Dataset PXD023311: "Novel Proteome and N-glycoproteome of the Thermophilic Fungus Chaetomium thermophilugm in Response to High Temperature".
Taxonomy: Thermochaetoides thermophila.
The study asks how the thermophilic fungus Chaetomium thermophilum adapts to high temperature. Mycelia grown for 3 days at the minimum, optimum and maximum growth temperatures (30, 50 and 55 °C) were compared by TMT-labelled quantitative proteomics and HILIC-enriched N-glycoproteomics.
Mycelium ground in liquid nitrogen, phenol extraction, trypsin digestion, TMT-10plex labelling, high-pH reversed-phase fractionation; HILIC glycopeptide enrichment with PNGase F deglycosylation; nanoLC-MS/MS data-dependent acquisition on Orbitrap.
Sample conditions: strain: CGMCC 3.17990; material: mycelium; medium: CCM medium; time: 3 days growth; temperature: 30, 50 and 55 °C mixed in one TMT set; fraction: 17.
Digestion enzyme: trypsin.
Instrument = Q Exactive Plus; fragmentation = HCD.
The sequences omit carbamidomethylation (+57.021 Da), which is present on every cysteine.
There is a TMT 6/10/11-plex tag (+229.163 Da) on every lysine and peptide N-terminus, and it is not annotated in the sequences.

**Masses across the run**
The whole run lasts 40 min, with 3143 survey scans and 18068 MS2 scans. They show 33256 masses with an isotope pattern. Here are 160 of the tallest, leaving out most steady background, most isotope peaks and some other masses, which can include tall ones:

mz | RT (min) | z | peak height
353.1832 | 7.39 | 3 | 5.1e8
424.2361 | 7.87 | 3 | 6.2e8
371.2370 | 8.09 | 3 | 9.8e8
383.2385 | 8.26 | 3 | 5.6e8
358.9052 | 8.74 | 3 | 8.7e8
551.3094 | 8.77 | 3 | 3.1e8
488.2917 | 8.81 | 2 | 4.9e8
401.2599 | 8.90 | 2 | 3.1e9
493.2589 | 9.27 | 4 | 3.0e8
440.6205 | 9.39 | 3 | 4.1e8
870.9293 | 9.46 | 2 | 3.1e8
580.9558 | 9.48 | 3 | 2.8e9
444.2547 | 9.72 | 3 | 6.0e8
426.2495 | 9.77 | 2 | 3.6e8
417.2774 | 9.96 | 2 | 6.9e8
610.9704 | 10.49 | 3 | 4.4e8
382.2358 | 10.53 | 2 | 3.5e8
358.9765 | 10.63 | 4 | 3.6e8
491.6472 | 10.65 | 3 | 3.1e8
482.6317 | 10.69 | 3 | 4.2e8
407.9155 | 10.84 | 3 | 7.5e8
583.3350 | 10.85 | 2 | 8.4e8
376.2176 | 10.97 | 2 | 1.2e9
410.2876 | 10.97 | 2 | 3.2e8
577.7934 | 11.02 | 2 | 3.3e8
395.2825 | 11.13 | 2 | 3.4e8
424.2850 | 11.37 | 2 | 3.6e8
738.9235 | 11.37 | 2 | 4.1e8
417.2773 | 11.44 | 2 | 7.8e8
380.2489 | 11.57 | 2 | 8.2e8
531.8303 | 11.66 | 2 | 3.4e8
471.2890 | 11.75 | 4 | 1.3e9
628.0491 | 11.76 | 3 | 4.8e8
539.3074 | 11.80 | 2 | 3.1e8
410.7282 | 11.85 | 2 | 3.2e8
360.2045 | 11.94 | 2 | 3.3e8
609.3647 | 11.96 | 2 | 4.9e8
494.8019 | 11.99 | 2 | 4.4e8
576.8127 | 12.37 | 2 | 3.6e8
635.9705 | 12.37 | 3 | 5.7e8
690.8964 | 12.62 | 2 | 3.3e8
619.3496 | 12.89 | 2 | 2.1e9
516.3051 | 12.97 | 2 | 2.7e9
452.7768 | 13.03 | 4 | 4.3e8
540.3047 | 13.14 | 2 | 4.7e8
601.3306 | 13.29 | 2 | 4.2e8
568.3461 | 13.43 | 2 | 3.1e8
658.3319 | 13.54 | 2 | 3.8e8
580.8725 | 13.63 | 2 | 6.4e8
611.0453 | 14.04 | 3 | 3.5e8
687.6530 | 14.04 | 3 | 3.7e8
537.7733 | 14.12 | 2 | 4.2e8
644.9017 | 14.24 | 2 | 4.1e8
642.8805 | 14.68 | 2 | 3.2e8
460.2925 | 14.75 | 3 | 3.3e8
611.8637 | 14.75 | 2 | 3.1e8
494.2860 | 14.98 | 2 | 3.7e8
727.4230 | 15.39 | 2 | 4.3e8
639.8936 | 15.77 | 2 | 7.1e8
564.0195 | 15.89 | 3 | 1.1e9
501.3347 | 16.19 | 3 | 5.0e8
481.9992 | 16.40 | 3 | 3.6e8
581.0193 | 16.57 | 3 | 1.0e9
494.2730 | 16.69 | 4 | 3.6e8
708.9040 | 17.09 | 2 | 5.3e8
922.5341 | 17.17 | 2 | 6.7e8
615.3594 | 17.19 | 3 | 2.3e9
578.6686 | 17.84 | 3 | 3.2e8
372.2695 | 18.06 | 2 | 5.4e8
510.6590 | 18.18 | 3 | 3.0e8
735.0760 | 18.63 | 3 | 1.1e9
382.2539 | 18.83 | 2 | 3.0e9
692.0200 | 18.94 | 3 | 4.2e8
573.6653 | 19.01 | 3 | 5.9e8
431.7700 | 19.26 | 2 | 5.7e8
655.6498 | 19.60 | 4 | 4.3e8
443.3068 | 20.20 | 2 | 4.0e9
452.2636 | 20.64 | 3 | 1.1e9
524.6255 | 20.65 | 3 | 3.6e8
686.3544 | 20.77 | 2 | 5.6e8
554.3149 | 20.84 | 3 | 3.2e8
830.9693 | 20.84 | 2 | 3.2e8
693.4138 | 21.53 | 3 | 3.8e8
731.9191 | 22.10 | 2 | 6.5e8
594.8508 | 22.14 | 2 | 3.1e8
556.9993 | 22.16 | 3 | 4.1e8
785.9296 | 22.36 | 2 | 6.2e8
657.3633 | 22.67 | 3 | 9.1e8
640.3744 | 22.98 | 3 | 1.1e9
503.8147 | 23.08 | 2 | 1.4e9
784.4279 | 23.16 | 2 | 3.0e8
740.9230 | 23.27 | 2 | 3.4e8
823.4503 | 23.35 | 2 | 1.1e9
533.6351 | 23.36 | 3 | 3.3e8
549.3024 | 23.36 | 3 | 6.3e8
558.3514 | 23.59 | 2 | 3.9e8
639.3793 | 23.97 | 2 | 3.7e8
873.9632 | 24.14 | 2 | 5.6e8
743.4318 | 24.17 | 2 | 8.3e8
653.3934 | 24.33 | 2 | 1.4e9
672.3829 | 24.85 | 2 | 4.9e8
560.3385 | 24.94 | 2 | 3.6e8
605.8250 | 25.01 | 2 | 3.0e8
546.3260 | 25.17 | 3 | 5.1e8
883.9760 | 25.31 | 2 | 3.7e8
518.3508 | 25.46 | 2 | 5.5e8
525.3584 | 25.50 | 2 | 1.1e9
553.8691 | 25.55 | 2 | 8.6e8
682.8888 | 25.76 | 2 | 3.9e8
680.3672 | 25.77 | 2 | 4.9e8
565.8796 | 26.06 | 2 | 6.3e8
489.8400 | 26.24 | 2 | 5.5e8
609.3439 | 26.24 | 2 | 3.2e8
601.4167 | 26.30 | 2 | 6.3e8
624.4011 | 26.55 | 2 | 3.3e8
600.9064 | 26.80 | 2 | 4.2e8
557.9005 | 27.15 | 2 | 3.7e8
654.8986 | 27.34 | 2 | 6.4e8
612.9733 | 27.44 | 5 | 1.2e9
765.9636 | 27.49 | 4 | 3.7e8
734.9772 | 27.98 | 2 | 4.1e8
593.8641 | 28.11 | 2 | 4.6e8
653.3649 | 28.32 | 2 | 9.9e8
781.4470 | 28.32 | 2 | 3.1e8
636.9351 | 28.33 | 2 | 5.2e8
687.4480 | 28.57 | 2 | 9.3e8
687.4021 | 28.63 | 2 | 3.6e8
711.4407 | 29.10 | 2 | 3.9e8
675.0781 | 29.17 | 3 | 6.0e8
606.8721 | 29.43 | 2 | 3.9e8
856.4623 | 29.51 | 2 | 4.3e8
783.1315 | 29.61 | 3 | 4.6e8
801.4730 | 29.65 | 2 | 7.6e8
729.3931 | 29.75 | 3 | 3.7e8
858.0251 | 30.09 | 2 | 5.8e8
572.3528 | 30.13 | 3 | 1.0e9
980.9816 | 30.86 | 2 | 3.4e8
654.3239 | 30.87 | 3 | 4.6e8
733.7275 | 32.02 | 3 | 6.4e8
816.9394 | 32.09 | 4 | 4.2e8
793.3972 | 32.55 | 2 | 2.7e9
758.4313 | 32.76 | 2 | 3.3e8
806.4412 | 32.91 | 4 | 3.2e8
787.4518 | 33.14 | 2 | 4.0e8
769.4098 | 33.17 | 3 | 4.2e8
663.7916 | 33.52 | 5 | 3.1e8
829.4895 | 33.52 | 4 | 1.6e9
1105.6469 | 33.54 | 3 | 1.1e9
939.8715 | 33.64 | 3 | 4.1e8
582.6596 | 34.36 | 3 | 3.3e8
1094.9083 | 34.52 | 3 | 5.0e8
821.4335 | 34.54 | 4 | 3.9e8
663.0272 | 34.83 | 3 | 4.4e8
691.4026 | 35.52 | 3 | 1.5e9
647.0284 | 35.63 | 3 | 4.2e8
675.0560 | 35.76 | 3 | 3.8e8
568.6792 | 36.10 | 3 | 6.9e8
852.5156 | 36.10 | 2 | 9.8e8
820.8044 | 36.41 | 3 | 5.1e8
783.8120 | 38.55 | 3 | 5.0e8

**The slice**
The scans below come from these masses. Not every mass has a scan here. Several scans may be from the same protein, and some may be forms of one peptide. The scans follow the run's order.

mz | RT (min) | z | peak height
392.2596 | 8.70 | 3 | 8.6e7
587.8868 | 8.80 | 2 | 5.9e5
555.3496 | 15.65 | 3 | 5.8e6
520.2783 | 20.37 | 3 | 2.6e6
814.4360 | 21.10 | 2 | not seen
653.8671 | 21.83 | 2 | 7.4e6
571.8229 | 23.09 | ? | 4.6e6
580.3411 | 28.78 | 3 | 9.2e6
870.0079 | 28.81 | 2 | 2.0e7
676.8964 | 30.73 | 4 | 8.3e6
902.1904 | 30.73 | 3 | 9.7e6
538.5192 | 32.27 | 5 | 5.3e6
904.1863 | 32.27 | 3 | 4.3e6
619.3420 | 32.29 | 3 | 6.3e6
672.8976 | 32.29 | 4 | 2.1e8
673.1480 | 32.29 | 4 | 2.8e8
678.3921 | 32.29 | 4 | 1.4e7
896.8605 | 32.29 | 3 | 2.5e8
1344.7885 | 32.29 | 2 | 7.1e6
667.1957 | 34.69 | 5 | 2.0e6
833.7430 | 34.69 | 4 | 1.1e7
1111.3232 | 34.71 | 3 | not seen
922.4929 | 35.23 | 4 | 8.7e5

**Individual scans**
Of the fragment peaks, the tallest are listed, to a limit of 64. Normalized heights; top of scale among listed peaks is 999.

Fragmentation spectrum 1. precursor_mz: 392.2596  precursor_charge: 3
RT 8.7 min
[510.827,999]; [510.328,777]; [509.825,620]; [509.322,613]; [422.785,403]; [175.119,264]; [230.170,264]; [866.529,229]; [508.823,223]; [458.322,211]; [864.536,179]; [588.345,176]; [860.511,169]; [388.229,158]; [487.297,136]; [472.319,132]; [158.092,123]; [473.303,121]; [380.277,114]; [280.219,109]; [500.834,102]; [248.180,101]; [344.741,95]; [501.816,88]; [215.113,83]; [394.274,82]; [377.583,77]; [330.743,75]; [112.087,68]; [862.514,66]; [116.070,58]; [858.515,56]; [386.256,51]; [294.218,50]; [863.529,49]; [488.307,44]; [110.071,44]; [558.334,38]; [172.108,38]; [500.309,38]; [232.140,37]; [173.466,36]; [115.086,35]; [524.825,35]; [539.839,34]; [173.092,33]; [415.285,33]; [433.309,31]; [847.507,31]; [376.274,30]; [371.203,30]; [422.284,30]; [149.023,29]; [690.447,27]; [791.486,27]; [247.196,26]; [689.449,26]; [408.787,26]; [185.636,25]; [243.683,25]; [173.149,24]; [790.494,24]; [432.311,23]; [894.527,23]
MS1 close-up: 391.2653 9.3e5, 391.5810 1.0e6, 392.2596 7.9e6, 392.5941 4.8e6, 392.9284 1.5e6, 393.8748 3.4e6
Peak identities: {"immonium R-17": 112.087, "y1-17": 158.092, "y1": 175.119, "y2-17": 215.113, "cleaved tag": 230.170, "y2": 232.140, "b1(2+)": 294.218, "b2(2+)": 344.741, "y4-17": 371.203, "precursor-18(3+)": 386.256, "y4": 388.229, "b3(2+)": 394.274, "b4(2+)": 422.785, "b5(2+)": 472.319, "y5": 487.297, "b6(2+)": 500.834, "y6": 588.345}
Peptide: KTVGVGR
Assignment confidence: near certain
From: 40S ribosomal protein S19-like protein (CTHT_0071200, G0SFK8, Chaetomium thermophilum)

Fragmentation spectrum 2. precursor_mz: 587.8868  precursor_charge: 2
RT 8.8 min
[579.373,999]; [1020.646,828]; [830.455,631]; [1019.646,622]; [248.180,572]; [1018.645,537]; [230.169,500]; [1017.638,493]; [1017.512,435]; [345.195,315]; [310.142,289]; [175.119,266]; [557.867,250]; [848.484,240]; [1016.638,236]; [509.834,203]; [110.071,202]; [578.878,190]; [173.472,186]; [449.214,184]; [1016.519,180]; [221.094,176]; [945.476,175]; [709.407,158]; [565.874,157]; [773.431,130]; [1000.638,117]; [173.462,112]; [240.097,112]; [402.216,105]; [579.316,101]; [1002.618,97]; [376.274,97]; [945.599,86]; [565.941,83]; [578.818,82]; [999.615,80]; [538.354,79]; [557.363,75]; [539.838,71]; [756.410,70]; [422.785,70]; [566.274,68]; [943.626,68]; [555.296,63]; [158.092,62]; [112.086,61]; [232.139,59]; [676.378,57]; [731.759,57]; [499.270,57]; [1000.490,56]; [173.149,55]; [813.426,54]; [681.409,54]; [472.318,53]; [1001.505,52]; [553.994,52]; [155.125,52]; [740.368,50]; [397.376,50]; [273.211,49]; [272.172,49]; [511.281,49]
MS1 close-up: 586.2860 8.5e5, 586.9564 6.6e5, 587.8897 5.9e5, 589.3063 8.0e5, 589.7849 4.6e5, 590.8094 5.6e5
Same neutral mass as scan 1, at another charge and at about the same time. Recurring here: scan 1's b4(2+), b5(2+), y1 and y2.
Peak identities: {"immonium R-17": 112.086, "y1-17": 158.092, "y1": 175.119, "cleaved tag": 230.169, "y2": 232.139, "b4(2+)": 422.785, "b5(2+)": 472.318, "precursor-18(2+)": 578.878, "precursor-17(2+)": 579.373, "b5": 943.626, "b6": 1000.638}
Peptide: KTVGVGR
Assignment confidence: likely
From: 40S ribosomal protein S19-like protein (CTHT_0071200, G0SFK8, Chaetomium thermophilum), if the peptide is right

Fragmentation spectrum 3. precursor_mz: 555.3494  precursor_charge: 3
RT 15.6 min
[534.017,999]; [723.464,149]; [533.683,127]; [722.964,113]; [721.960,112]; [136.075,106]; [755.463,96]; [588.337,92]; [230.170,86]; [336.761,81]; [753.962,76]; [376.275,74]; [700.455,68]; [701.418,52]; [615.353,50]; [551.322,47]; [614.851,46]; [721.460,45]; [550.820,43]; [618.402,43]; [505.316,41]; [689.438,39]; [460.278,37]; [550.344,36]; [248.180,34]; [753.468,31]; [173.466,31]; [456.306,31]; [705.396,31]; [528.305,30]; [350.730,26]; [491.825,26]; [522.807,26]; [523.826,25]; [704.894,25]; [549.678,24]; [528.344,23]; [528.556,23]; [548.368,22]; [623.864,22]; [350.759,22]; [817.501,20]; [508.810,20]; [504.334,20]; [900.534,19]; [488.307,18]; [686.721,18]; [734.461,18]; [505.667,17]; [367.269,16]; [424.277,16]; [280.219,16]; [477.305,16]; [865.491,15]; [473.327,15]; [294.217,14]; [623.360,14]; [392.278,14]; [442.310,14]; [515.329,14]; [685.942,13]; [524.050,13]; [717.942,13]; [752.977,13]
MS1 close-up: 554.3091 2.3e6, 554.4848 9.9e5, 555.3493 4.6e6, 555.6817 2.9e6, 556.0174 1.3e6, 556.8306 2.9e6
Peak identities: {"cleaved tag": 230.170, "b1(2+)": 294.217, "b2(2+)": 350.759, "y1": 376.275, "b3(2+)": 424.277, "b4(2+)": 488.307, "y2": 505.316, "b5(2+)": 523.826, "precursor-64(3+)": 534.017, "precursor-17(3+)": 549.678, "y3": 618.402, "y4": 689.438, "y5": 817.501, "y6-64": 900.534}
Peptide: KIM[Oxidation]QALEK
Assignment confidence: very likely
From: 40S ribosomal protein S19-like protein (CTHT_0071200, G0SFK8, Chaetomium thermophilum)

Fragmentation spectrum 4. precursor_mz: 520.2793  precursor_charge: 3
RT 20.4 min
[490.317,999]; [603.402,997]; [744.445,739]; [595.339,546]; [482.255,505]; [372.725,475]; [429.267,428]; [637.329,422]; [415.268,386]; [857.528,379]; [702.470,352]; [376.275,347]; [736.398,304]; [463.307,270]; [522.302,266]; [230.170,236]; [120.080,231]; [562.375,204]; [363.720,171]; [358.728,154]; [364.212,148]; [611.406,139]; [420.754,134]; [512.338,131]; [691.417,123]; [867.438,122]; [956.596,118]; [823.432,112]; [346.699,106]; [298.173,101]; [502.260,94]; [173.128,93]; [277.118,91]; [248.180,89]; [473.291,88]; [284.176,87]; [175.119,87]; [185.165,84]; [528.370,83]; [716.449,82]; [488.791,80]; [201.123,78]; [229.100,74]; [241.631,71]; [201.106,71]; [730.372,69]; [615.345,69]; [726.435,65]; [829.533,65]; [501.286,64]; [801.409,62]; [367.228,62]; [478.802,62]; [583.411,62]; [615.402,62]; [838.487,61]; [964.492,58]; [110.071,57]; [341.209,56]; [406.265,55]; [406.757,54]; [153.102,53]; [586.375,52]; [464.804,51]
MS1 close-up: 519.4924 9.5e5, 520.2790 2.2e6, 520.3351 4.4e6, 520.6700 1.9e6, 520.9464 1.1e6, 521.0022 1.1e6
Peak identities: {"immonium H": 110.071, "y1": 175.119, "cleaved tag": 230.170, "b2(2+)": 241.631, "b3(2+)": 298.173, "b4(2+)": 346.699, "b1": 367.228, "b2": 482.255, "y4": 522.302, "b3": 595.339, "y5": 637.329, "y6": 736.398, "b5": 823.432, "y7": 867.438, "y8": 964.492}
Peptide: HDLPMVN[Deamidated]ALYR
Assignment confidence: near certain
From: Indoleamine 2,3-dioxygenase-like protein (CTHT_0051700, G0SDG5, Chaetomium thermophilum)

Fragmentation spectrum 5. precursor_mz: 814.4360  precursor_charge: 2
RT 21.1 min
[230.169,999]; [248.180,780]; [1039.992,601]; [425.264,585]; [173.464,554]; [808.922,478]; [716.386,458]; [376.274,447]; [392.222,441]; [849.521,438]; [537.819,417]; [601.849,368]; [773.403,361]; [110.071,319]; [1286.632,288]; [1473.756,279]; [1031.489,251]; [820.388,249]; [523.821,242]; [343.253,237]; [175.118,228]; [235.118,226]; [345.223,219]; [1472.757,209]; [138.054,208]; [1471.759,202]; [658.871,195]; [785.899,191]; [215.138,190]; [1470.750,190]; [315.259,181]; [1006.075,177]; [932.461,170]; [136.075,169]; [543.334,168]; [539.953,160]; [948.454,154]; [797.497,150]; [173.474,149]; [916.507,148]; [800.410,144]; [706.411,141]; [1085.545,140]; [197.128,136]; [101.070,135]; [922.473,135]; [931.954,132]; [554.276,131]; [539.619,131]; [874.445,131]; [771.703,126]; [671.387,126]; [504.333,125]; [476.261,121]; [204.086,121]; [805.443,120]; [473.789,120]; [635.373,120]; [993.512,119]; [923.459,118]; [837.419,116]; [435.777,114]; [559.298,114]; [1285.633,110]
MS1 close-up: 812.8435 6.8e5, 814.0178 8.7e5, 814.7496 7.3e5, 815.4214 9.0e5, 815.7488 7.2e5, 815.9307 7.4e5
Peak identities: {"immonium Q": 101.070, "immonium Y": 136.075, "cleaved tag": 230.169, "a1": 315.259, "b1": 343.253, "y1": 376.274, "y2": 504.333, "b3": 543.334, "y3": 635.373, "y4": 706.411, "precursor-18(2+)": 805.443, "b6": 922.473, "b7": 993.512, "y7": 1085.545, "y9": 1285.633}
Peptide: LAESYQ[Deamidated]AMQK
Assignment confidence: likely
From: Nascent polypeptide-associated complex subunit beta (CTHT_0014390, G0S1Q0, Chaetomium thermophilum), if the peptide is right

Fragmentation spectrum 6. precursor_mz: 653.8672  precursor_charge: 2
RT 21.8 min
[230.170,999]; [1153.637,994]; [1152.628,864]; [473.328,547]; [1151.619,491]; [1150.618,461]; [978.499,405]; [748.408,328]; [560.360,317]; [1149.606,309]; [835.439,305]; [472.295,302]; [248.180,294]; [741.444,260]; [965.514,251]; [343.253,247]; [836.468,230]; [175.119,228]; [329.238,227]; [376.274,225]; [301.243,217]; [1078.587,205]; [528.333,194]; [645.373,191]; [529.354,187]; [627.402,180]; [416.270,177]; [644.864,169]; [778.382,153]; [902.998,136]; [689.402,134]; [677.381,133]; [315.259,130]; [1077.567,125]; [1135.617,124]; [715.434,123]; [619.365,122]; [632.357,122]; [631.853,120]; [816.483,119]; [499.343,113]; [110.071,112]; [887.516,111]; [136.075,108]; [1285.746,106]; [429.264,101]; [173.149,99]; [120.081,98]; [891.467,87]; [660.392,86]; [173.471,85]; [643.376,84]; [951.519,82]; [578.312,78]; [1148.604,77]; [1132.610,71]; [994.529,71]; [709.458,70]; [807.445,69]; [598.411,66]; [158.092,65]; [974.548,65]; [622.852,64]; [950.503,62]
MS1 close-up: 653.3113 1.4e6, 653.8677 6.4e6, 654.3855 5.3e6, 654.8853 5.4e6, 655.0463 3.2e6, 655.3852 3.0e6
Peak identities: {"y1-17": 158.092, "y1": 175.119, "cleaved tag": 230.170, "a1": 301.243, "b1": 329.238, "b2": 416.270, "b3": 529.354, "precursor-18(2+)": 644.864, "b4": 715.434, "y7": 778.382, "b5": 816.483, "b6": 887.516, "y8": 891.467, "b7": 974.548, "y9": 978.499, "b9": 1132.610}
Peptide: VSIWTASGTR
Assignment confidence: near certain
From: WD40 repeat-containing protein (CTHT_0004520, G0RXW4, Chaetomium thermophilum)

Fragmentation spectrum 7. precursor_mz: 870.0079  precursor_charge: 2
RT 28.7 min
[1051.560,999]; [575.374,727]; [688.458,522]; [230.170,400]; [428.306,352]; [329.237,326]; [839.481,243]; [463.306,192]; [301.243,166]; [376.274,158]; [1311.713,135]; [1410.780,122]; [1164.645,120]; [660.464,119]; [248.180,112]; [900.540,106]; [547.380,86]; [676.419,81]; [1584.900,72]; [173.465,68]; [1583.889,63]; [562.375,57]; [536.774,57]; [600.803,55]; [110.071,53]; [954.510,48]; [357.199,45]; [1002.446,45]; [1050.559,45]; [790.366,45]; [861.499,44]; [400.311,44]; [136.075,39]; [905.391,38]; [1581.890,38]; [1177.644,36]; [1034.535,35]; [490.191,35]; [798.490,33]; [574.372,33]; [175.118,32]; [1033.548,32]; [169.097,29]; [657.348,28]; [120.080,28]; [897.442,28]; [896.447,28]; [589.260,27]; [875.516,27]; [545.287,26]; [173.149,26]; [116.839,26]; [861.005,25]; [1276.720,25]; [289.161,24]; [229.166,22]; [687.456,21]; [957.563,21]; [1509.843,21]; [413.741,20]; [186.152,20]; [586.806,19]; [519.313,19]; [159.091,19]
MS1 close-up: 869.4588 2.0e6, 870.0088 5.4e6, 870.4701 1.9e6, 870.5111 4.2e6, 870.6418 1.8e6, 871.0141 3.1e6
Peak identities: {"immonium F": 120.080, "immonium Y": 136.075, "cleaved tag": 230.170, "a1": 301.243, "b1": 329.237, "y1": 376.274, "a2": 400.311, "b2": 428.306, "y2": 463.306, "int. PDYN": 490.191, "a3": 547.380, "y3": 562.375, "b3": 575.374, "int. PDYNV": 589.260, "a4": 660.464, "y4": 676.419, "b4": 688.458, "y5": 839.481, "precursor-18(2+)": 861.005, "precursor-17(2+)": 861.499, "b6": 900.540, "y6": 954.510, "y7-18": 1033.548, "y7-17": 1034.535, "y7": 1051.560, "y8": 1164.645, "b8": 1177.644, "b9": 1276.720, "y9": 1311.713, "y10": 1410.780}
Peptide: VVFIPDYNVSK
Assignment confidence: near certain
From: Alpha-1,4 glucan phosphorylase (CTHT_0039120, G0S3W5, Chaetomium thermophilum)

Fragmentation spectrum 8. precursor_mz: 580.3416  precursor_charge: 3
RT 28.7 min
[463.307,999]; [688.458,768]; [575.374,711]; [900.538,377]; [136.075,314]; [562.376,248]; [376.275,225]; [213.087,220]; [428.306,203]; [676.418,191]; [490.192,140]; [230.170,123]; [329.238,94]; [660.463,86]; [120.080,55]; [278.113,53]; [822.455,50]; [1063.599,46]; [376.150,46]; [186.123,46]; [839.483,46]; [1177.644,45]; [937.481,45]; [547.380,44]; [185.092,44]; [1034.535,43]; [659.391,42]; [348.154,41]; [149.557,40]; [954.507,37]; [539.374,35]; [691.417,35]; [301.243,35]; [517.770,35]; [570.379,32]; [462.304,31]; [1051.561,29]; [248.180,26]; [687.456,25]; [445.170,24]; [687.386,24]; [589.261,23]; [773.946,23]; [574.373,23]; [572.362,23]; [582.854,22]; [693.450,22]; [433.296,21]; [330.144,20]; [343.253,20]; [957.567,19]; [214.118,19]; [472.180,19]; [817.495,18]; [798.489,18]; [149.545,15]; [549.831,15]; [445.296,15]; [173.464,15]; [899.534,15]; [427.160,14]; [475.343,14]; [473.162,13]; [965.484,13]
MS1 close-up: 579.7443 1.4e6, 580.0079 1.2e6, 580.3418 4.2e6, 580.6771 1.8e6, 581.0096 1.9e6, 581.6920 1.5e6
The same neutral mass as scan 7, at another charge and at about the same time. The peaks in common include that scan's b8, y1, y2, y3, y4, y5, y6 and y7.
Peak identities: {"immonium F": 120.080, "immonium Y": 136.075, "int. PD-28": 185.092, "int. NV-28": 186.123, "int. PD": 213.087, "int. NV": 214.118, "cleaved tag": 230.170, "int. YN": 278.113, "a1": 301.243, "b1": 329.238, "int. PDY": 376.150, "y1": 376.275, "b2": 428.306, "y2-18": 445.296, "y2": 463.307, "int. PDYN": 490.192, "y7-17(2+)": 517.770, "a3": 547.380, "y3": 562.376, "b3": 575.374, "int. PDYNV": 589.261, "y4-17": 659.391, "a4": 660.463, "y4": 676.418, "b4": 688.458, "y5-17": 822.455, "y5": 839.483, "b6": 900.538, "y6-17": 937.481, "y6": 954.507, "y7-17": 1034.535, "y7": 1051.561, "b7": 1063.599, "b8": 1177.644}
Peptide: VVFIPDYNVSK
Assignment confidence: near certain
From: Alpha-1,4 glucan phosphorylase (CTHT_0039120, G0S3W5, Chaetomium thermophilum)

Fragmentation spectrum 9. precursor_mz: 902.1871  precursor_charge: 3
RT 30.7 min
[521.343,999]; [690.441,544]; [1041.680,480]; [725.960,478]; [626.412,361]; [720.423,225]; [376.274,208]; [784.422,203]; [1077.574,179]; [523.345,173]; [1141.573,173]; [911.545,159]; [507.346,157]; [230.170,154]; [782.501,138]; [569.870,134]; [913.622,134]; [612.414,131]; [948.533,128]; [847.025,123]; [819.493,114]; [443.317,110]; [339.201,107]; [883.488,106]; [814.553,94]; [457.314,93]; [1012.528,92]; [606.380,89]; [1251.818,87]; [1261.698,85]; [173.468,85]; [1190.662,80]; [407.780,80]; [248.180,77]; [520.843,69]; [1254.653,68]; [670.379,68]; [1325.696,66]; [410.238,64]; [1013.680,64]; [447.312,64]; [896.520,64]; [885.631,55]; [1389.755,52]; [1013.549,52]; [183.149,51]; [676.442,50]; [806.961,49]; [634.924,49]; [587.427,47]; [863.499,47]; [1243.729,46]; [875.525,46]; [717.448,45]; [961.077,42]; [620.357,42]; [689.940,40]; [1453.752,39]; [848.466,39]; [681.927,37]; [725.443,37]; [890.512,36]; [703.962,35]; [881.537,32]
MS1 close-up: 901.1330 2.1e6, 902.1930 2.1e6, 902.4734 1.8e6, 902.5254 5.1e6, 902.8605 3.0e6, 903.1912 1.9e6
Peak identities: {"cleaved tag": 230.170, "int. QPI": 339.201, "y1": 376.274, "b3(2+)": 407.780, "int. PIQA": 410.238, "b4(2+)": 457.314, "b5(2+)": 521.343, "y2": 523.345, "b6(2+)": 569.870, "b1": 587.427, "y3-64": 606.380, "b7(2+)": 626.412, "y3": 670.379, "b8-17(2+)": 681.927, "b8(2+)": 690.441, "b9-17(2+)": 717.448, "y4-64": 720.423, "b9(2+)": 725.960, "b10(2+)": 782.501, "y4": 784.422, "b3": 814.553, "y5-64": 819.493, "b11(2+)": 847.025, "y5": 883.488, "a4": 885.631, "precursor-17(3+)": 896.520, "b12(2+)": 911.545, "b4": 913.622, "y6-64": 948.533, "b13(2+)": 961.077, "y6": 1012.528, "a5": 1013.680, "b5": 1041.680, "y7-64": 1077.574, "y7": 1141.573, "y8-64": 1190.662, "b7": 1251.818, "y8": 1254.653, "y9-64": 1261.698, "y9": 1325.696, "y10-64": 1389.755, "y10": 1453.752}
Peptide: KLNVQPIQAIEEVNM[Oxidation]FK
Assignment confidence: very likely
From: Nascent polypeptide-associated complex subunit beta (CTHT_0014390, G0S1Q0, Chaetomium thermophilum)

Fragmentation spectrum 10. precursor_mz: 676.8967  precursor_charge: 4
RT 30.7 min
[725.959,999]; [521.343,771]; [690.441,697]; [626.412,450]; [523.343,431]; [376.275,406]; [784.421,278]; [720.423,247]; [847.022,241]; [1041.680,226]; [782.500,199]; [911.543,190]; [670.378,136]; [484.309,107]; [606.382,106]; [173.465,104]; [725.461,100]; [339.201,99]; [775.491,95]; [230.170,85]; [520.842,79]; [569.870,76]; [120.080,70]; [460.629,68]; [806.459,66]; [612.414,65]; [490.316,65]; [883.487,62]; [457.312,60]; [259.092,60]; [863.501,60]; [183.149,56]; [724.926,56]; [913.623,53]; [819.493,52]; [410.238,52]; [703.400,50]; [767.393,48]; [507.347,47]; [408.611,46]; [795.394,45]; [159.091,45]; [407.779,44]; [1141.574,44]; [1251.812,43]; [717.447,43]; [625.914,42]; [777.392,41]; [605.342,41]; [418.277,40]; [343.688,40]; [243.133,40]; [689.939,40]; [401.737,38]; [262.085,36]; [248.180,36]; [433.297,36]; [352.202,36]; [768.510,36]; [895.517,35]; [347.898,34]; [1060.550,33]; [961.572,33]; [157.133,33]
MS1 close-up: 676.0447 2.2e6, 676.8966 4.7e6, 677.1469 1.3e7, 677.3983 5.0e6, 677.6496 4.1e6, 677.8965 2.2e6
Same neutral mass as scan 9, in a different charge state and at about the same time. The peaks in common include scan 9's b11(2+), b12(2+), y1, y2, y3, y4, y5 and y7.
Peak identities: {"immonium F": 120.080, "cleaved tag": 230.170, "int. IE": 243.133, "int. EE": 259.092, "int. NM[Oxidation]": 262.085, "int. QPI": 339.201, "y1": 376.275, "b3(2+)": 407.779, "int. PIQA": 410.238, "b4(2+)": 457.312, "b5(2+)": 521.343, "y2": 523.343, "b6(2+)": 569.870, "y3-64": 606.382, "b7(2+)": 626.412, "y3": 670.378, "b8(2+)": 690.441, "b9-17(2+)": 717.447, "y4-64": 720.423, "b9(2+)": 725.959, "y4-17": 767.393, "b10(2+)": 782.500, "y4": 784.421, "y5-64": 819.493, "b11(2+)": 847.022, "y5": 883.487, "b12(2+)": 911.543, "b4": 913.623, "b5": 1041.680, "y7": 1141.574, "b7": 1251.812}
Peptide: KLNVQPIQAIEEVNM[Oxidation]FK
Assignment confidence: near certain
From: Nascent polypeptide-associated complex subunit beta (CTHT_0014390, G0S1Q0, Chaetomium thermophilum)

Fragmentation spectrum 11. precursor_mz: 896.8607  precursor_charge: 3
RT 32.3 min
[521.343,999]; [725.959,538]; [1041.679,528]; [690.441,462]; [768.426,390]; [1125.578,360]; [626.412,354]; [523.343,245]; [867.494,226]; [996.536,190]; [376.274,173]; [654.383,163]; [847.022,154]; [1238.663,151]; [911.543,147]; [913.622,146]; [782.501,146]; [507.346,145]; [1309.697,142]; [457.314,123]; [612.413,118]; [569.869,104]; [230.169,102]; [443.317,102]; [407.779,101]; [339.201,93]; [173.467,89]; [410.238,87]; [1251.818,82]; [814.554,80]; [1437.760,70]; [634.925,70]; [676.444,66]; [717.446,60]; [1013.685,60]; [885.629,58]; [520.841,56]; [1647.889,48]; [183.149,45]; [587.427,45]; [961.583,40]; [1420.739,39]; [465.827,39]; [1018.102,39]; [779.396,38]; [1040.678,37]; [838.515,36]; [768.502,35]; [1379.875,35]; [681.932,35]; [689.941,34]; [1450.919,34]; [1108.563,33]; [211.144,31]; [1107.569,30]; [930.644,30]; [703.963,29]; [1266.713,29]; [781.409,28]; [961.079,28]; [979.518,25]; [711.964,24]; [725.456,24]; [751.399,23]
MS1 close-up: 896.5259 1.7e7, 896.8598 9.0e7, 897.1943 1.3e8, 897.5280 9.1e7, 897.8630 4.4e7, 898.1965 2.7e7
Compared with scan 9, the neutral mass is about 15.98 Da lighter. Shared peaks include that scan's b8(2+), b9(2+), b10(2+), b11(2+), b12(2+), b13(2+), y1 and y2. Shifted by that mass: that scan's y3 to 654.383, y4 to 768.426, y5 to 867.494, y6 to 996.536, y7 to 1125.578.
Peak identities: {"int. PI-28": 183.149, "int. PI": 211.144, "cleaved tag": 230.169, "int. QPI": 339.201, "y1": 376.274, "b3(2+)": 407.779, "int. PIQA": 410.238, "b4(2+)": 457.314, "b5(2+)": 521.343, "y2": 523.343, "b6(2+)": 569.869, "b1": 587.427, "b7(2+)": 626.412, "y3": 654.383, "b8-17(2+)": 681.932, "b8(2+)": 690.441, "b9-17(2+)": 717.446, "b9(2+)": 725.959, "y4-17": 751.399, "y4": 768.426, "b10(2+)": 782.501, "b3": 814.554, "b11-17(2+)": 838.515, "b11(2+)": 847.022, "y5": 867.494, "a4": 885.629, "b12(2+)": 911.543, "b4": 913.622, "b13(2+)": 961.079, "b13(2+) iso1": 961.583, "y6-17": 979.518, "y6": 996.536, "a5": 1013.685, "b14(2+)": 1018.102, "b5": 1041.679, "y7-18": 1107.569, "y7-18 iso1": 1108.563, "y7": 1125.578, "y8": 1238.663, "b7": 1251.818, "y9": 1309.697, "b8": 1379.875, "y10-17": 1420.739, "y10": 1437.760, "b9": 1450.919, "y12": 1647.889}
Peptide: KLNVQPIQAIEEVNMFK
Assignment confidence: near certain
From: Nascent polypeptide-associated complex subunit beta (CTHT_0014390, G0S1Q0, Chaetomium thermophilum)

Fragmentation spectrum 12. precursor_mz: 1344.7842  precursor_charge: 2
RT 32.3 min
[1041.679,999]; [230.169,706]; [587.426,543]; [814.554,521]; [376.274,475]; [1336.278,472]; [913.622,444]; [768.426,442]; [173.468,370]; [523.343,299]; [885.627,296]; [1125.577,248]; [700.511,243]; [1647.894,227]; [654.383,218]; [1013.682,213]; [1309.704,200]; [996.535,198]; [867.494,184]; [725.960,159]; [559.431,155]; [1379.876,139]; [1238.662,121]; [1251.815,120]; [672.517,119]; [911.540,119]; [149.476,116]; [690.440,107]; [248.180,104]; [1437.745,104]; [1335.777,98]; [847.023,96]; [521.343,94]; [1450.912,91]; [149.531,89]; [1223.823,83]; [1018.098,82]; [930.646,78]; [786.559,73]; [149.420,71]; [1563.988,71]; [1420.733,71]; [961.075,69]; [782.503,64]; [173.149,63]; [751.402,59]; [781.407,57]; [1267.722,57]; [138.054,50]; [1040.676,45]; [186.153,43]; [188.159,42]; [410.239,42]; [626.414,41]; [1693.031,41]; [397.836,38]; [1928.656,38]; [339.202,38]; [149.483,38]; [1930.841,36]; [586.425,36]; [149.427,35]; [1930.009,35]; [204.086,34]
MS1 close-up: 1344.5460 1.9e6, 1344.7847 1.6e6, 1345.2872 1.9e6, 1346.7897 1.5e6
Same neutral mass as scan 11, in a different charge state and at about the same time. Shared peaks include that scan's y4, y5, y6, y7, y8, y9, y10 and y12.
Peak identities: {"cleaved tag": 230.169, "int. QPI": 339.202, "y1": 376.274, "int. PIQA": 410.239, "y2": 523.343, "a1": 559.431, "b1": 587.426, "y3": 654.383, "a2": 672.517, "b8(2+)": 690.440, "b2": 700.511, "b9(2+)": 725.960, "y4-17": 751.402, "y4": 768.426, "b10(2+)": 782.503, "a3": 786.559, "b3": 814.554, "b11(2+)": 847.023, "y5": 867.494, "a4": 885.627, "b12(2+)": 911.540, "b4": 913.622, "b13(2+)": 961.075, "y6": 996.535, "a5": 1013.682, "b14(2+)": 1018.098, "b5": 1041.679, "y7": 1125.577, "a7": 1223.823, "y8": 1238.662, "b7": 1251.815, "y9": 1309.704, "precursor-18(2+)": 1335.777, "precursor-17(2+)": 1336.278, "b8": 1379.876, "y10-17": 1420.733, "y10": 1437.745, "b9": 1450.912, "b10": 1563.988, "y12": 1647.894, "b11": 1693.031}
Peptide: KLNVQPIQAIEEVNMFK
Assignment confidence: near certain
From: Nascent polypeptide-associated complex subunit beta (CTHT_0014390, G0S1Q0, Chaetomium thermophilum)

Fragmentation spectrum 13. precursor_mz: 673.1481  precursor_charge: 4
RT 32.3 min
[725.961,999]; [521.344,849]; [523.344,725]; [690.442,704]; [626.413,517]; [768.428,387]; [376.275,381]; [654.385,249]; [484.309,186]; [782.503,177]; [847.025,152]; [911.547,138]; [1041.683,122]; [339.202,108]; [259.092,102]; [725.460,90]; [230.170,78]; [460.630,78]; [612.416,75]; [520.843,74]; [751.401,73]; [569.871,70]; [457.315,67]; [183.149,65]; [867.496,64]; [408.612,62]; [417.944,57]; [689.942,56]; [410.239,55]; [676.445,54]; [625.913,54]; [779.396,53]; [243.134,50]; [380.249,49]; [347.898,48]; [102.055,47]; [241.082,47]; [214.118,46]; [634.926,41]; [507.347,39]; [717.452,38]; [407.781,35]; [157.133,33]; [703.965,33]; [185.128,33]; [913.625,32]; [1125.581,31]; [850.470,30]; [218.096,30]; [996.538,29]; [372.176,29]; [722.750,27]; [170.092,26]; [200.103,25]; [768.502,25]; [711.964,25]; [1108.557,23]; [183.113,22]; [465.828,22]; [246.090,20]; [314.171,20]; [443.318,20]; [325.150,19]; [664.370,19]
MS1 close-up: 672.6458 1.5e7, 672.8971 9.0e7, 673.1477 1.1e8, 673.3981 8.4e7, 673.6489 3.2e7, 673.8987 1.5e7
Peak identities: {"immonium E": 102.055, "int. AI-28": 157.133, "int. AI": 185.128, "int. QA": 200.103, "int. NV": 214.118, "int. NM-28": 218.096, "cleaved tag": 230.170, "int. EE-18": 241.082, "int. IE": 243.134, "int. NM": 246.090, "int. EE": 259.092, "int. AIE": 314.171, "int. QPI": 339.202, "int. IEE": 372.176, "y1": 376.275, "b3(2+)": 407.781, "int. PIQA": 410.239, "b4(2+)": 457.315, "b5(2+)": 521.344, "y2": 523.344, "b6(2+)": 569.871, "b7(2+)": 626.413, "y3": 654.385, "b8(2+)": 690.442, "b9-17(2+)": 717.452, "b9(2+)": 725.961, "y4-17": 751.401, "y4": 768.428, "b10(2+)": 782.503, "b11(2+)": 847.025, "y5-17": 850.470, "y5": 867.496, "b12(2+)": 911.547, "b4": 913.625, "y6": 996.538, "b5": 1041.683, "y7-17": 1108.557, "y7": 1125.581}
Peptide: KLNVQPIQAIEEVNMFK via the M+1 peak
Assignment confidence: near certain
From: Nascent polypeptide-associated complex subunit beta (CTHT_0014390, G0S1Q0, Chaetomium thermophilum)

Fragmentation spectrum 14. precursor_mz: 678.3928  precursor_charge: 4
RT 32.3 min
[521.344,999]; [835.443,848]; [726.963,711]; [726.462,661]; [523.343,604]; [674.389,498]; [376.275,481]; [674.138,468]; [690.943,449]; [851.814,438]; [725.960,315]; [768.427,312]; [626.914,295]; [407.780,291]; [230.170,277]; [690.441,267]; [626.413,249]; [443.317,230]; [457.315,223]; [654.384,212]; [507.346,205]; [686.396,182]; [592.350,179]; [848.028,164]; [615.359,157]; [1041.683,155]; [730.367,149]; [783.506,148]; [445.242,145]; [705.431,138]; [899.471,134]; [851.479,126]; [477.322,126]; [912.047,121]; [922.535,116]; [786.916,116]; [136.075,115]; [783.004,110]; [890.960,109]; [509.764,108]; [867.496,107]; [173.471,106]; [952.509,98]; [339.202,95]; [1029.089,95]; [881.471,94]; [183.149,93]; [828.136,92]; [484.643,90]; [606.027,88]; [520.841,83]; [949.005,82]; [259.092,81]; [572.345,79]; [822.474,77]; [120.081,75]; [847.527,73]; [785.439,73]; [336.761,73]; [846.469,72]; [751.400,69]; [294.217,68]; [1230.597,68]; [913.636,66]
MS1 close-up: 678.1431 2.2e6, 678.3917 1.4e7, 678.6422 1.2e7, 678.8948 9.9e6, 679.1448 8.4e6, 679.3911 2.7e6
Relative to scan 11, the neutral mass is about 21.98 Da heavier. The peaks in common include that scan's b7(2+), b8(2+), b9(2+), y1, y2, y3, y4 and y5. Moved by the same mass, divided by the ion's charge: that scan's b12(2+) to 922.535, b14(2+) to 1029.089.
Peak identities: {"immonium F": 120.081, "cleaved tag": 230.170, "b1(2+)": 294.217, "int. QPI": 339.202, "y1": 376.275, "b3(2+)": 407.780, "b4(2+)": 457.315, "y6(2+)": 509.764, "b5(2+)": 521.344, "y2": 523.343, "b7(2+)": 626.413, "b7(2+) iso1": 626.914, "y3": 654.384, "precursor-17(4+)": 674.138, "precursor-17(4+) iso1": 674.389, "b8(2+)": 690.441, "b8(2+) iso1": 690.943, "b9(2+)": 725.960, "y10(2+)": 730.367, "y4-17": 751.400, "y4": 768.427, "y11(2+)": 786.916, "y12(2+)": 835.443, "y5": 867.496, "y13-17(2+)": 890.960, "y13(2+)": 899.471, "b12(2+)": 922.535, "y14(2+)": 949.005, "b14(2+)": 1029.089, "b5": 1041.683}
Peptide: KLNVQPIQAIEEVNMFK plus a sodium ion in place of a proton (+21.982 Da), site not determined
Assignment confidence: very likely
From: Nascent polypeptide-associated complex subunit beta (CTHT_0014390, G0S1Q0, Chaetomium thermophilum)

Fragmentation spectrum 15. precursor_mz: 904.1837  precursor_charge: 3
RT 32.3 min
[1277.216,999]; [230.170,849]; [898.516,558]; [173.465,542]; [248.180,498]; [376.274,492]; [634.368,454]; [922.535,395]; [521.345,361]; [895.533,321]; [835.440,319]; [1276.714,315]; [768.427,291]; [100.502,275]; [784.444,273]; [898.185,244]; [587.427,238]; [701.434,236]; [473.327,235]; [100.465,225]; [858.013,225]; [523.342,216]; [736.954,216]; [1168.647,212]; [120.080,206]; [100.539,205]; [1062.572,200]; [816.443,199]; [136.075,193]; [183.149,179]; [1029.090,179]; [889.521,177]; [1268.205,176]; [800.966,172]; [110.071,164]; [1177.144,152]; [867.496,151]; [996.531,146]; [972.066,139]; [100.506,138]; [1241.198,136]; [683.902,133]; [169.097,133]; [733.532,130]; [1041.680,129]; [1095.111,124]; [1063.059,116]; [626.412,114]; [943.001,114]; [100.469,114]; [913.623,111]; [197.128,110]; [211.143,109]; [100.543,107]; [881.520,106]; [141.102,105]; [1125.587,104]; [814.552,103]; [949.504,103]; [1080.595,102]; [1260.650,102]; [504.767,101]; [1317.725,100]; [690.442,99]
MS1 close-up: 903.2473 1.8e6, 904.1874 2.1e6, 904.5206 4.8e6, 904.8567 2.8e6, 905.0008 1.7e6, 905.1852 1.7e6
The same neutral mass as scan 14, at another charge and at about the same time. A modification may sit on another residue here, which would move the fragments between the two sites. Shared peaks include that scan's b8(2+), b12(2+), b14(2+), y1, y2, y4, y5 and y12(2+).
Peak identities: {"immonium F": 120.080, "cleaved tag": 230.170, "y1": 376.274, "b5(2+)": 521.345, "y2": 523.342, "b1": 587.427, "b7(2+)": 626.412, "b8(2+)": 690.442, "y4": 768.427, "b3": 814.552, "y12(2+)": 835.440, "b11(2+)": 858.013, "y5": 867.496, "precursor-18(3+)": 898.185, "precursor-17(3+)": 898.516, "b4": 913.623, "b12(2+)": 922.535, "b13(2+)": 972.066, "y6": 996.531, "b14(2+)": 1029.090, "b5": 1041.680, "y16(2+)": 1062.572, "y8": 1260.650}
Peptide: KLNVQPIQAIEEVNMFK and a sodium ion in place of a proton (+21.982 Da), position not fixed by the fragments
Assignment confidence: very likely
From: Nascent polypeptide-associated complex subunit beta (CTHT_0014390, G0S1Q0, Chaetomium thermophilum)

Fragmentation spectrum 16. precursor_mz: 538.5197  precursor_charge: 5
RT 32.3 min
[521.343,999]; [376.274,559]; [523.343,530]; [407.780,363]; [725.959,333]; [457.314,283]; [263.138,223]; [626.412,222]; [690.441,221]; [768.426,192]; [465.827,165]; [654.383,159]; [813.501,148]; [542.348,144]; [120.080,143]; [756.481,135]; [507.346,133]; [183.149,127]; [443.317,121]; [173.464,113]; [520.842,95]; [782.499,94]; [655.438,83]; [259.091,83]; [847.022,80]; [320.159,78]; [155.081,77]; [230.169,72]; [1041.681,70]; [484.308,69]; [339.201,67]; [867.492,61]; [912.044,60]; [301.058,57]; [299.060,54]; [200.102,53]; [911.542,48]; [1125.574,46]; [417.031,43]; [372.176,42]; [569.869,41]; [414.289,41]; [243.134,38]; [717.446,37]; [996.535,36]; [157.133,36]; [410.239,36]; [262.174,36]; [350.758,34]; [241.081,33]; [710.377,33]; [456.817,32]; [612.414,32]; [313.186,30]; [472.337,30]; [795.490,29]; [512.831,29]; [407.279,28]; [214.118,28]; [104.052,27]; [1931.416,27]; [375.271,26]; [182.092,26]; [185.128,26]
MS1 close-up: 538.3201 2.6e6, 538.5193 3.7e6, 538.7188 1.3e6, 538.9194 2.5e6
Same neutral mass as scan 11, at another charge and at about the same time. Recurring here: that scan's b12(2+), y1, y2, y3, y4, y5, y6 and y7.
Peak identities: {"immonium M": 104.052, "immonium F": 120.080, "int. AI-28": 157.133, "int. AI": 185.128, "int. QA": 200.102, "int. NV": 214.118, "cleaved tag": 230.169, "int. EE-18": 241.081, "int. IE": 243.134, "int. EE": 259.091, "y2(2+)": 262.174, "int. IQA": 313.186, "int. QPI": 339.201, "b2(2+)": 350.758, "int. IEE": 372.176, "y1": 376.274, "b3(2+)": 407.780, "int. PIQA": 410.239, "b4(2+)": 457.314, "b5-17(2+)": 512.831, "b5(2+)": 521.343, "y2": 523.343, "b6(2+)": 569.869, "b7(2+)": 626.412, "y3": 654.383, "b8(2+)": 690.441, "y10-18(2+)": 710.377, "b9-17(2+)": 717.446, "b9(2+)": 725.959, "y4": 768.426, "b10(2+)": 782.499, "b11(2+)": 847.022, "y5": 867.492, "b12(2+)": 911.542, "b12(2+) iso1": 912.044, "y6": 996.535, "b5": 1041.681, "y7": 1125.574}
Peptide: KLNVQPIQAIEEVNMFK
Assignment confidence: near certain
From: Nascent polypeptide-associated complex subunit beta (CTHT_0014390, G0S1Q0, Chaetomium thermophilum)

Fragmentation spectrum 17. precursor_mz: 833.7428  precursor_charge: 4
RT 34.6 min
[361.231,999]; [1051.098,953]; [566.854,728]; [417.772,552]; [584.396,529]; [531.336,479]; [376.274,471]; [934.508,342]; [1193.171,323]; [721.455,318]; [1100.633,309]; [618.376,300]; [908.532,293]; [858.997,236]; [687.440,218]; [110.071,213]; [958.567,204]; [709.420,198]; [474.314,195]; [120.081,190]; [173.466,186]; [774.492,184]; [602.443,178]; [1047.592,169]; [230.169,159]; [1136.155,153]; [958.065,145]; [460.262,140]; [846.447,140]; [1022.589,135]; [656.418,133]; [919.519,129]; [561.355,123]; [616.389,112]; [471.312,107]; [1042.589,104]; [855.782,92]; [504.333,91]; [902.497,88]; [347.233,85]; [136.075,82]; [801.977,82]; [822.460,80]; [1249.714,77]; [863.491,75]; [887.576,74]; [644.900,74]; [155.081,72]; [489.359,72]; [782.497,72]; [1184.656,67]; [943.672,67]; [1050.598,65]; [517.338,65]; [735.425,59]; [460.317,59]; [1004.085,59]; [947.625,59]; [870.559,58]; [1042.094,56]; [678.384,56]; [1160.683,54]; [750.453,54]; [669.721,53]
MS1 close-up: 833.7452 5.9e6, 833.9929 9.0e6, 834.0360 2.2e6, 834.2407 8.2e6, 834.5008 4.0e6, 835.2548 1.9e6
Peak identities: {"immonium H": 110.071, "cleaved tag": 230.169, "b4(2+)": 361.231, "y1": 376.274, "b5(2+)": 417.772, "b2": 471.312, "b6(2+)": 474.314, "y2": 489.359, "b7(2+)": 531.336, "b8(2+)": 566.854, "b3": 584.396, "y3": 602.443, "b9(2+)": 616.389, "b10(2+)": 644.900, "y8(2+)": 687.440, "b11(2+)": 709.420, "b4": 721.455, "y5": 774.492, "y10(2+)": 801.977, "y11(2+)": 858.997, "y6": 887.576, "y12(2+)": 908.532, "b6": 947.625, "y13(2+)": 958.065, "y13(2+) iso1": 958.567, "y14(2+)": 1022.589, "y15-18(2+)": 1042.094, "y15-17(2+)": 1042.589, "y15(2+)": 1051.098, "y16(2+)": 1100.633, "y17(2+)": 1136.155, "y18-17(2+)": 1184.656, "y18(2+)": 1193.171, "y19(2+)": 1249.714}
Peptide: QIIHLINAVGEVVNNDKEIGDLLK
Assignment confidence: near certain
From: Alpha-1,4 glucan phosphorylase (CTHT_0039120, G0S3W5, Chaetomium thermophilum)

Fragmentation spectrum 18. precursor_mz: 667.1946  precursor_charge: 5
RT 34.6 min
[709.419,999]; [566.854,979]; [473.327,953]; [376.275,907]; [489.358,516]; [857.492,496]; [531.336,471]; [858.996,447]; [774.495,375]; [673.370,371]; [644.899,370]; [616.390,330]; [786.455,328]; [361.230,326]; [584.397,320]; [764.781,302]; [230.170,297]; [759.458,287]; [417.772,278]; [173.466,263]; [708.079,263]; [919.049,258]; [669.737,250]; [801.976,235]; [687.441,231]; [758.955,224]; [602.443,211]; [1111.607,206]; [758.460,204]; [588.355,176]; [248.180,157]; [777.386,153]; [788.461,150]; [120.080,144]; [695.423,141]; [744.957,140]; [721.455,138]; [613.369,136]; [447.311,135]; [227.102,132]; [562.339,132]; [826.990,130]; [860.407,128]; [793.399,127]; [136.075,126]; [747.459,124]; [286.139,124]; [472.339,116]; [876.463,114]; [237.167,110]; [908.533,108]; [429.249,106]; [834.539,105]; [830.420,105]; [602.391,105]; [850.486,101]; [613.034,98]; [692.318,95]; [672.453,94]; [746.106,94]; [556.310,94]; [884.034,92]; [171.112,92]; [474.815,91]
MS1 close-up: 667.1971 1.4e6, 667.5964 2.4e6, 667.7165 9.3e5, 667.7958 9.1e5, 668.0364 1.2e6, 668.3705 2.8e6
The same neutral mass as scan 17, at another charge and at about the same time. Recurring here: that scan's y1, y2, y3, y5, y8(2+), y10(2+), y11(2+) and y12(2+).
Peak identities: {"int. AV": 171.112, "cleaved tag": 230.170, "int. VGE": 286.139, "b4(2+)": 361.230, "y1": 376.275, "b5(2+)": 417.772, "y2": 489.358, "b7(2+)": 531.336, "b8(2+)": 566.854, "b3": 584.397, "y3": 602.443, "b9(2+)": 616.390, "b10(2+)": 644.899, "y8(2+)": 687.441, "b11(2+)": 709.419, "b4": 721.455, "y9(2+)": 744.957, "b12(2+)": 758.955, "b12(2+) iso1": 759.458, "y5": 774.495, "y10(2+)": 801.976, "b5": 834.539, "y11-17(2+)": 850.486, "y11(2+)": 858.996, "y12(2+)": 908.533}
Peptide: QIIHLINAVGEVVNNDKEIGDLLK
Assignment confidence: near certain
From: Alpha-1,4 glucan phosphorylase (CTHT_0039120, G0S3W5, Chaetomium thermophilum)

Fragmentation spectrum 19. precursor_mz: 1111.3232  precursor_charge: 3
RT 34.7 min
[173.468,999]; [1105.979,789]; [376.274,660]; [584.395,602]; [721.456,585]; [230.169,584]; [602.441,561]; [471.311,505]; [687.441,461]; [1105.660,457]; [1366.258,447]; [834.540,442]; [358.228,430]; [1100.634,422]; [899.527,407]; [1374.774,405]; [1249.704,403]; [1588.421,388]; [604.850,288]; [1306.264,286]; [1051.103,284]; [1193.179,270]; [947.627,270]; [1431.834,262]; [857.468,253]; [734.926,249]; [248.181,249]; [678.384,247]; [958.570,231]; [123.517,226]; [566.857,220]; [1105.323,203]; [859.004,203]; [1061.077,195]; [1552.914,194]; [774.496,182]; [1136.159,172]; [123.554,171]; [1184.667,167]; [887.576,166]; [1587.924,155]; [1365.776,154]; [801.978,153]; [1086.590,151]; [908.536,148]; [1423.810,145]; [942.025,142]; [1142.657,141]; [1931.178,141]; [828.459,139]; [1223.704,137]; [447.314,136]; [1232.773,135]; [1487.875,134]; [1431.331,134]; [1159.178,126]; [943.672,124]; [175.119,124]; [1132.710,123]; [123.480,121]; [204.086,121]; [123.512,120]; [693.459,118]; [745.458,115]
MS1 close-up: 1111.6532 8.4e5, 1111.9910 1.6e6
Same neutral mass as scan 17, at another charge and at about the same time. Shared peaks include that scan's y10(2+), y11(2+), y12(2+), y15(2+), y16(2+), y17(2+), y18(2+) and y19(2+).
Peak identities: {"cleaved tag": 230.169, "b1": 358.228, "y1": 376.274, "b2": 471.311, "b8(2+)": 566.857, "b3": 584.395, "y3": 602.441, "y8(2+)": 687.441, "a4": 693.459, "b4": 721.456, "y5": 774.496, "y10(2+)": 801.978, "b5": 834.540, "y11(2+)": 859.004, "y6": 887.576, "y12-18(2+)": 899.527, "y12(2+)": 908.536, "b6": 947.627, "y15(2+)": 1051.103, "y16(2+)": 1100.634, "precursor-18(3+)": 1105.323, "precursor-17(3+)": 1105.660, "b8": 1132.710, "y17(2+)": 1136.159, "y18-17(2+)": 1184.667, "y18(2+)": 1193.179, "y19(2+)": 1249.704, "y20(2+)": 1306.264, "b21(2+)": 1365.776, "y21-17(2+)": 1366.258, "y21(2+)": 1374.774, "y22(2+)": 1431.331, "y22(2+) iso1": 1431.834, "y23(2+)": 1487.875}
Peptide: QIIHLINAVGEVVNNDKEIGDLLK
Assignment confidence: near certain
From: Alpha-1,4 glucan phosphorylase (CTHT_0039120, G0S3W5, Chaetomium thermophilum)

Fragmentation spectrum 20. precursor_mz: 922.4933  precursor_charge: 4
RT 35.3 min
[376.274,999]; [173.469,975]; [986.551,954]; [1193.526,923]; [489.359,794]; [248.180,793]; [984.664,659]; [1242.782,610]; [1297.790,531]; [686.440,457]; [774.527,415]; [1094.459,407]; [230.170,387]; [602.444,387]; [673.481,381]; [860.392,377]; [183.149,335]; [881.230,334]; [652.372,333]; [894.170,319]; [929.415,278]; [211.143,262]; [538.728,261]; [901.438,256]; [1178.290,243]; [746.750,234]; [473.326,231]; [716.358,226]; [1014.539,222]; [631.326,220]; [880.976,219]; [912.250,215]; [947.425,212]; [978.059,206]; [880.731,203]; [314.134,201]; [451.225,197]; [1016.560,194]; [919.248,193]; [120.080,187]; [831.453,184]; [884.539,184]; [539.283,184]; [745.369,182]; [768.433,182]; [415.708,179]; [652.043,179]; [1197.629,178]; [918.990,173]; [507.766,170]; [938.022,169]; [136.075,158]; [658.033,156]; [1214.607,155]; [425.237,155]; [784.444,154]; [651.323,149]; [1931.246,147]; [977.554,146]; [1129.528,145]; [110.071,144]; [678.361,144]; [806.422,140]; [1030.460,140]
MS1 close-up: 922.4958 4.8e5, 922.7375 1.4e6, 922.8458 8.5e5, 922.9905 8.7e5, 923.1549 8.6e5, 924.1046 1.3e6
Peak identities: {"cleaved tag": 230.170, "int. PDT": 314.134, "y1": 376.274, "int. PLVD": 425.237, "y2": 489.359, "int. PLVDN": 539.283, "y3": 602.444, "b5": 631.326, "y4": 673.481, "b6": 745.369, "y5": 774.527, "b7": 860.392, "b8-18": 929.415, "b8": 947.425, "y7": 984.664, "b9-64": 1030.460, "b9": 1094.459, "b10-64": 1129.528, "b10": 1193.526, "y10": 1297.790}
Peptide: GESGANDSM[Oxidation]VPLVDNLLGVEM[Oxidation]PDTPLTAILK
Assignment confidence: very likely
From: Indoleamine 2,3-dioxygenase-like protein (CTHT_0051700, G0SDG5, Chaetomium thermophilum)

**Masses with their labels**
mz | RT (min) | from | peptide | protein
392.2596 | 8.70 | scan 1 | KTVGVGR | 40S ribosomal protein S19-like protein (G0SFK8)
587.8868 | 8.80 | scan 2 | KTVGVGR (uncertain) | 40S ribosomal protein S19-like protein (G0SFK8), if the peptide is right
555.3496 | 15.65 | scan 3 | KIM[Oxidation]QALEK | 40S ribosomal protein S19-like protein (G0SFK8)
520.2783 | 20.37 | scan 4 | HDLPMVN[Deamidated]ALYR | Indoleamine 2,3-dioxygenase-like protein (G0SDG5)
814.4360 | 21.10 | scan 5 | LAESYQ[Deamidated]AMQK (uncertain) | Nascent polypeptide-associated complex subunit beta (G0S1Q0), if the peptide is right
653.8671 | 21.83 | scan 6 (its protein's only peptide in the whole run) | VSIWTASGTR | WD40 repeat-containing protein (G0RXW4) (rests on one peptide)
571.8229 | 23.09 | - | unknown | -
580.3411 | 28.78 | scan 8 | VVFIPDYNVSK | Alpha-1,4 glucan phosphorylase (G0S3W5)
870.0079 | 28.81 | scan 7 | VVFIPDYNVSK | Alpha-1,4 glucan phosphorylase (G0S3W5)
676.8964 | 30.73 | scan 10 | KLNVQPIQAIEEVNM[Oxidation]FK | Nascent polypeptide-associated complex subunit beta (G0S1Q0)
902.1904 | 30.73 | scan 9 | KLNVQPIQAIEEVNM[Oxidation]FK | Nascent polypeptide-associated complex subunit beta (G0S1Q0)
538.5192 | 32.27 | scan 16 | KLNVQPIQAIEEVNMFK | Nascent polypeptide-associated complex subunit beta (G0S1Q0)
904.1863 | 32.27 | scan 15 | KLNVQPIQAIEEVNMFK and a sodium ion in place of a proton (+21.982 Da), position not fixed by the fragments | Nascent polypeptide-associated complex subunit beta (G0S1Q0)
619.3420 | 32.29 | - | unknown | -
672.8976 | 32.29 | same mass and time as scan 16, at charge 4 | KLNVQPIQAIEEVNMFK | Nascent polypeptide-associated complex subunit beta (G0S1Q0)
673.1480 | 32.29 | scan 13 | KLNVQPIQAIEEVNMFK via the M+1 peak | Nascent polypeptide-associated complex subunit beta (G0S1Q0)
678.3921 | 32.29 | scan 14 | KLNVQPIQAIEEVNMFK plus a sodium ion in place of a proton (+21.982 Da), site not determined | Nascent polypeptide-associated complex subunit beta (G0S1Q0)
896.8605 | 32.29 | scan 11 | KLNVQPIQAIEEVNMFK | Nascent polypeptide-associated complex subunit beta (G0S1Q0)
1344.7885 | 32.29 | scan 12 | KLNVQPIQAIEEVNMFK | Nascent polypeptide-associated complex subunit beta (G0S1Q0)
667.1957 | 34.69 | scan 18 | QIIHLINAVGEVVNNDKEIGDLLK | Alpha-1,4 glucan phosphorylase (G0S3W5)
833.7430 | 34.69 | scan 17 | QIIHLINAVGEVVNNDKEIGDLLK | Alpha-1,4 glucan phosphorylase (G0S3W5)
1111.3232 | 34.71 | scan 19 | QIIHLINAVGEVVNNDKEIGDLLK | Alpha-1,4 glucan phosphorylase (G0S3W5)
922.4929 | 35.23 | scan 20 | GESGANDSM[Oxidation]VPLVDNLLGVEM[Oxidation]PDTPLTAILK | Indoleamine 2,3-dioxygenase-like protein (G0SDG5)

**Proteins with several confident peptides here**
- Scans 1 and 3: 2 peptides of 40S ribosomal protein S19-like protein (CTHT_0071200, G0SFK8, Chaetomium thermophilum). These scans cover residues 69-75 and 103-110 of its 153 residues. Scan 2 may belong here too.
- Scans 4 and 20: 2 peptides of Indoleamine 2,3-dioxygenase-like protein (CTHT_0051700, G0SDG5, Chaetomium thermophilum). These scans cover residues 93-103 and 302-332 of its 477 residues.
- Scans 7, 8, 17, 18 and 19: 2 peptides of Alpha-1,4 glucan phosphorylase (CTHT_0039120, G0S3W5, Chaetomium thermophilum). These scans cover residues 671-705 of its 885 residues.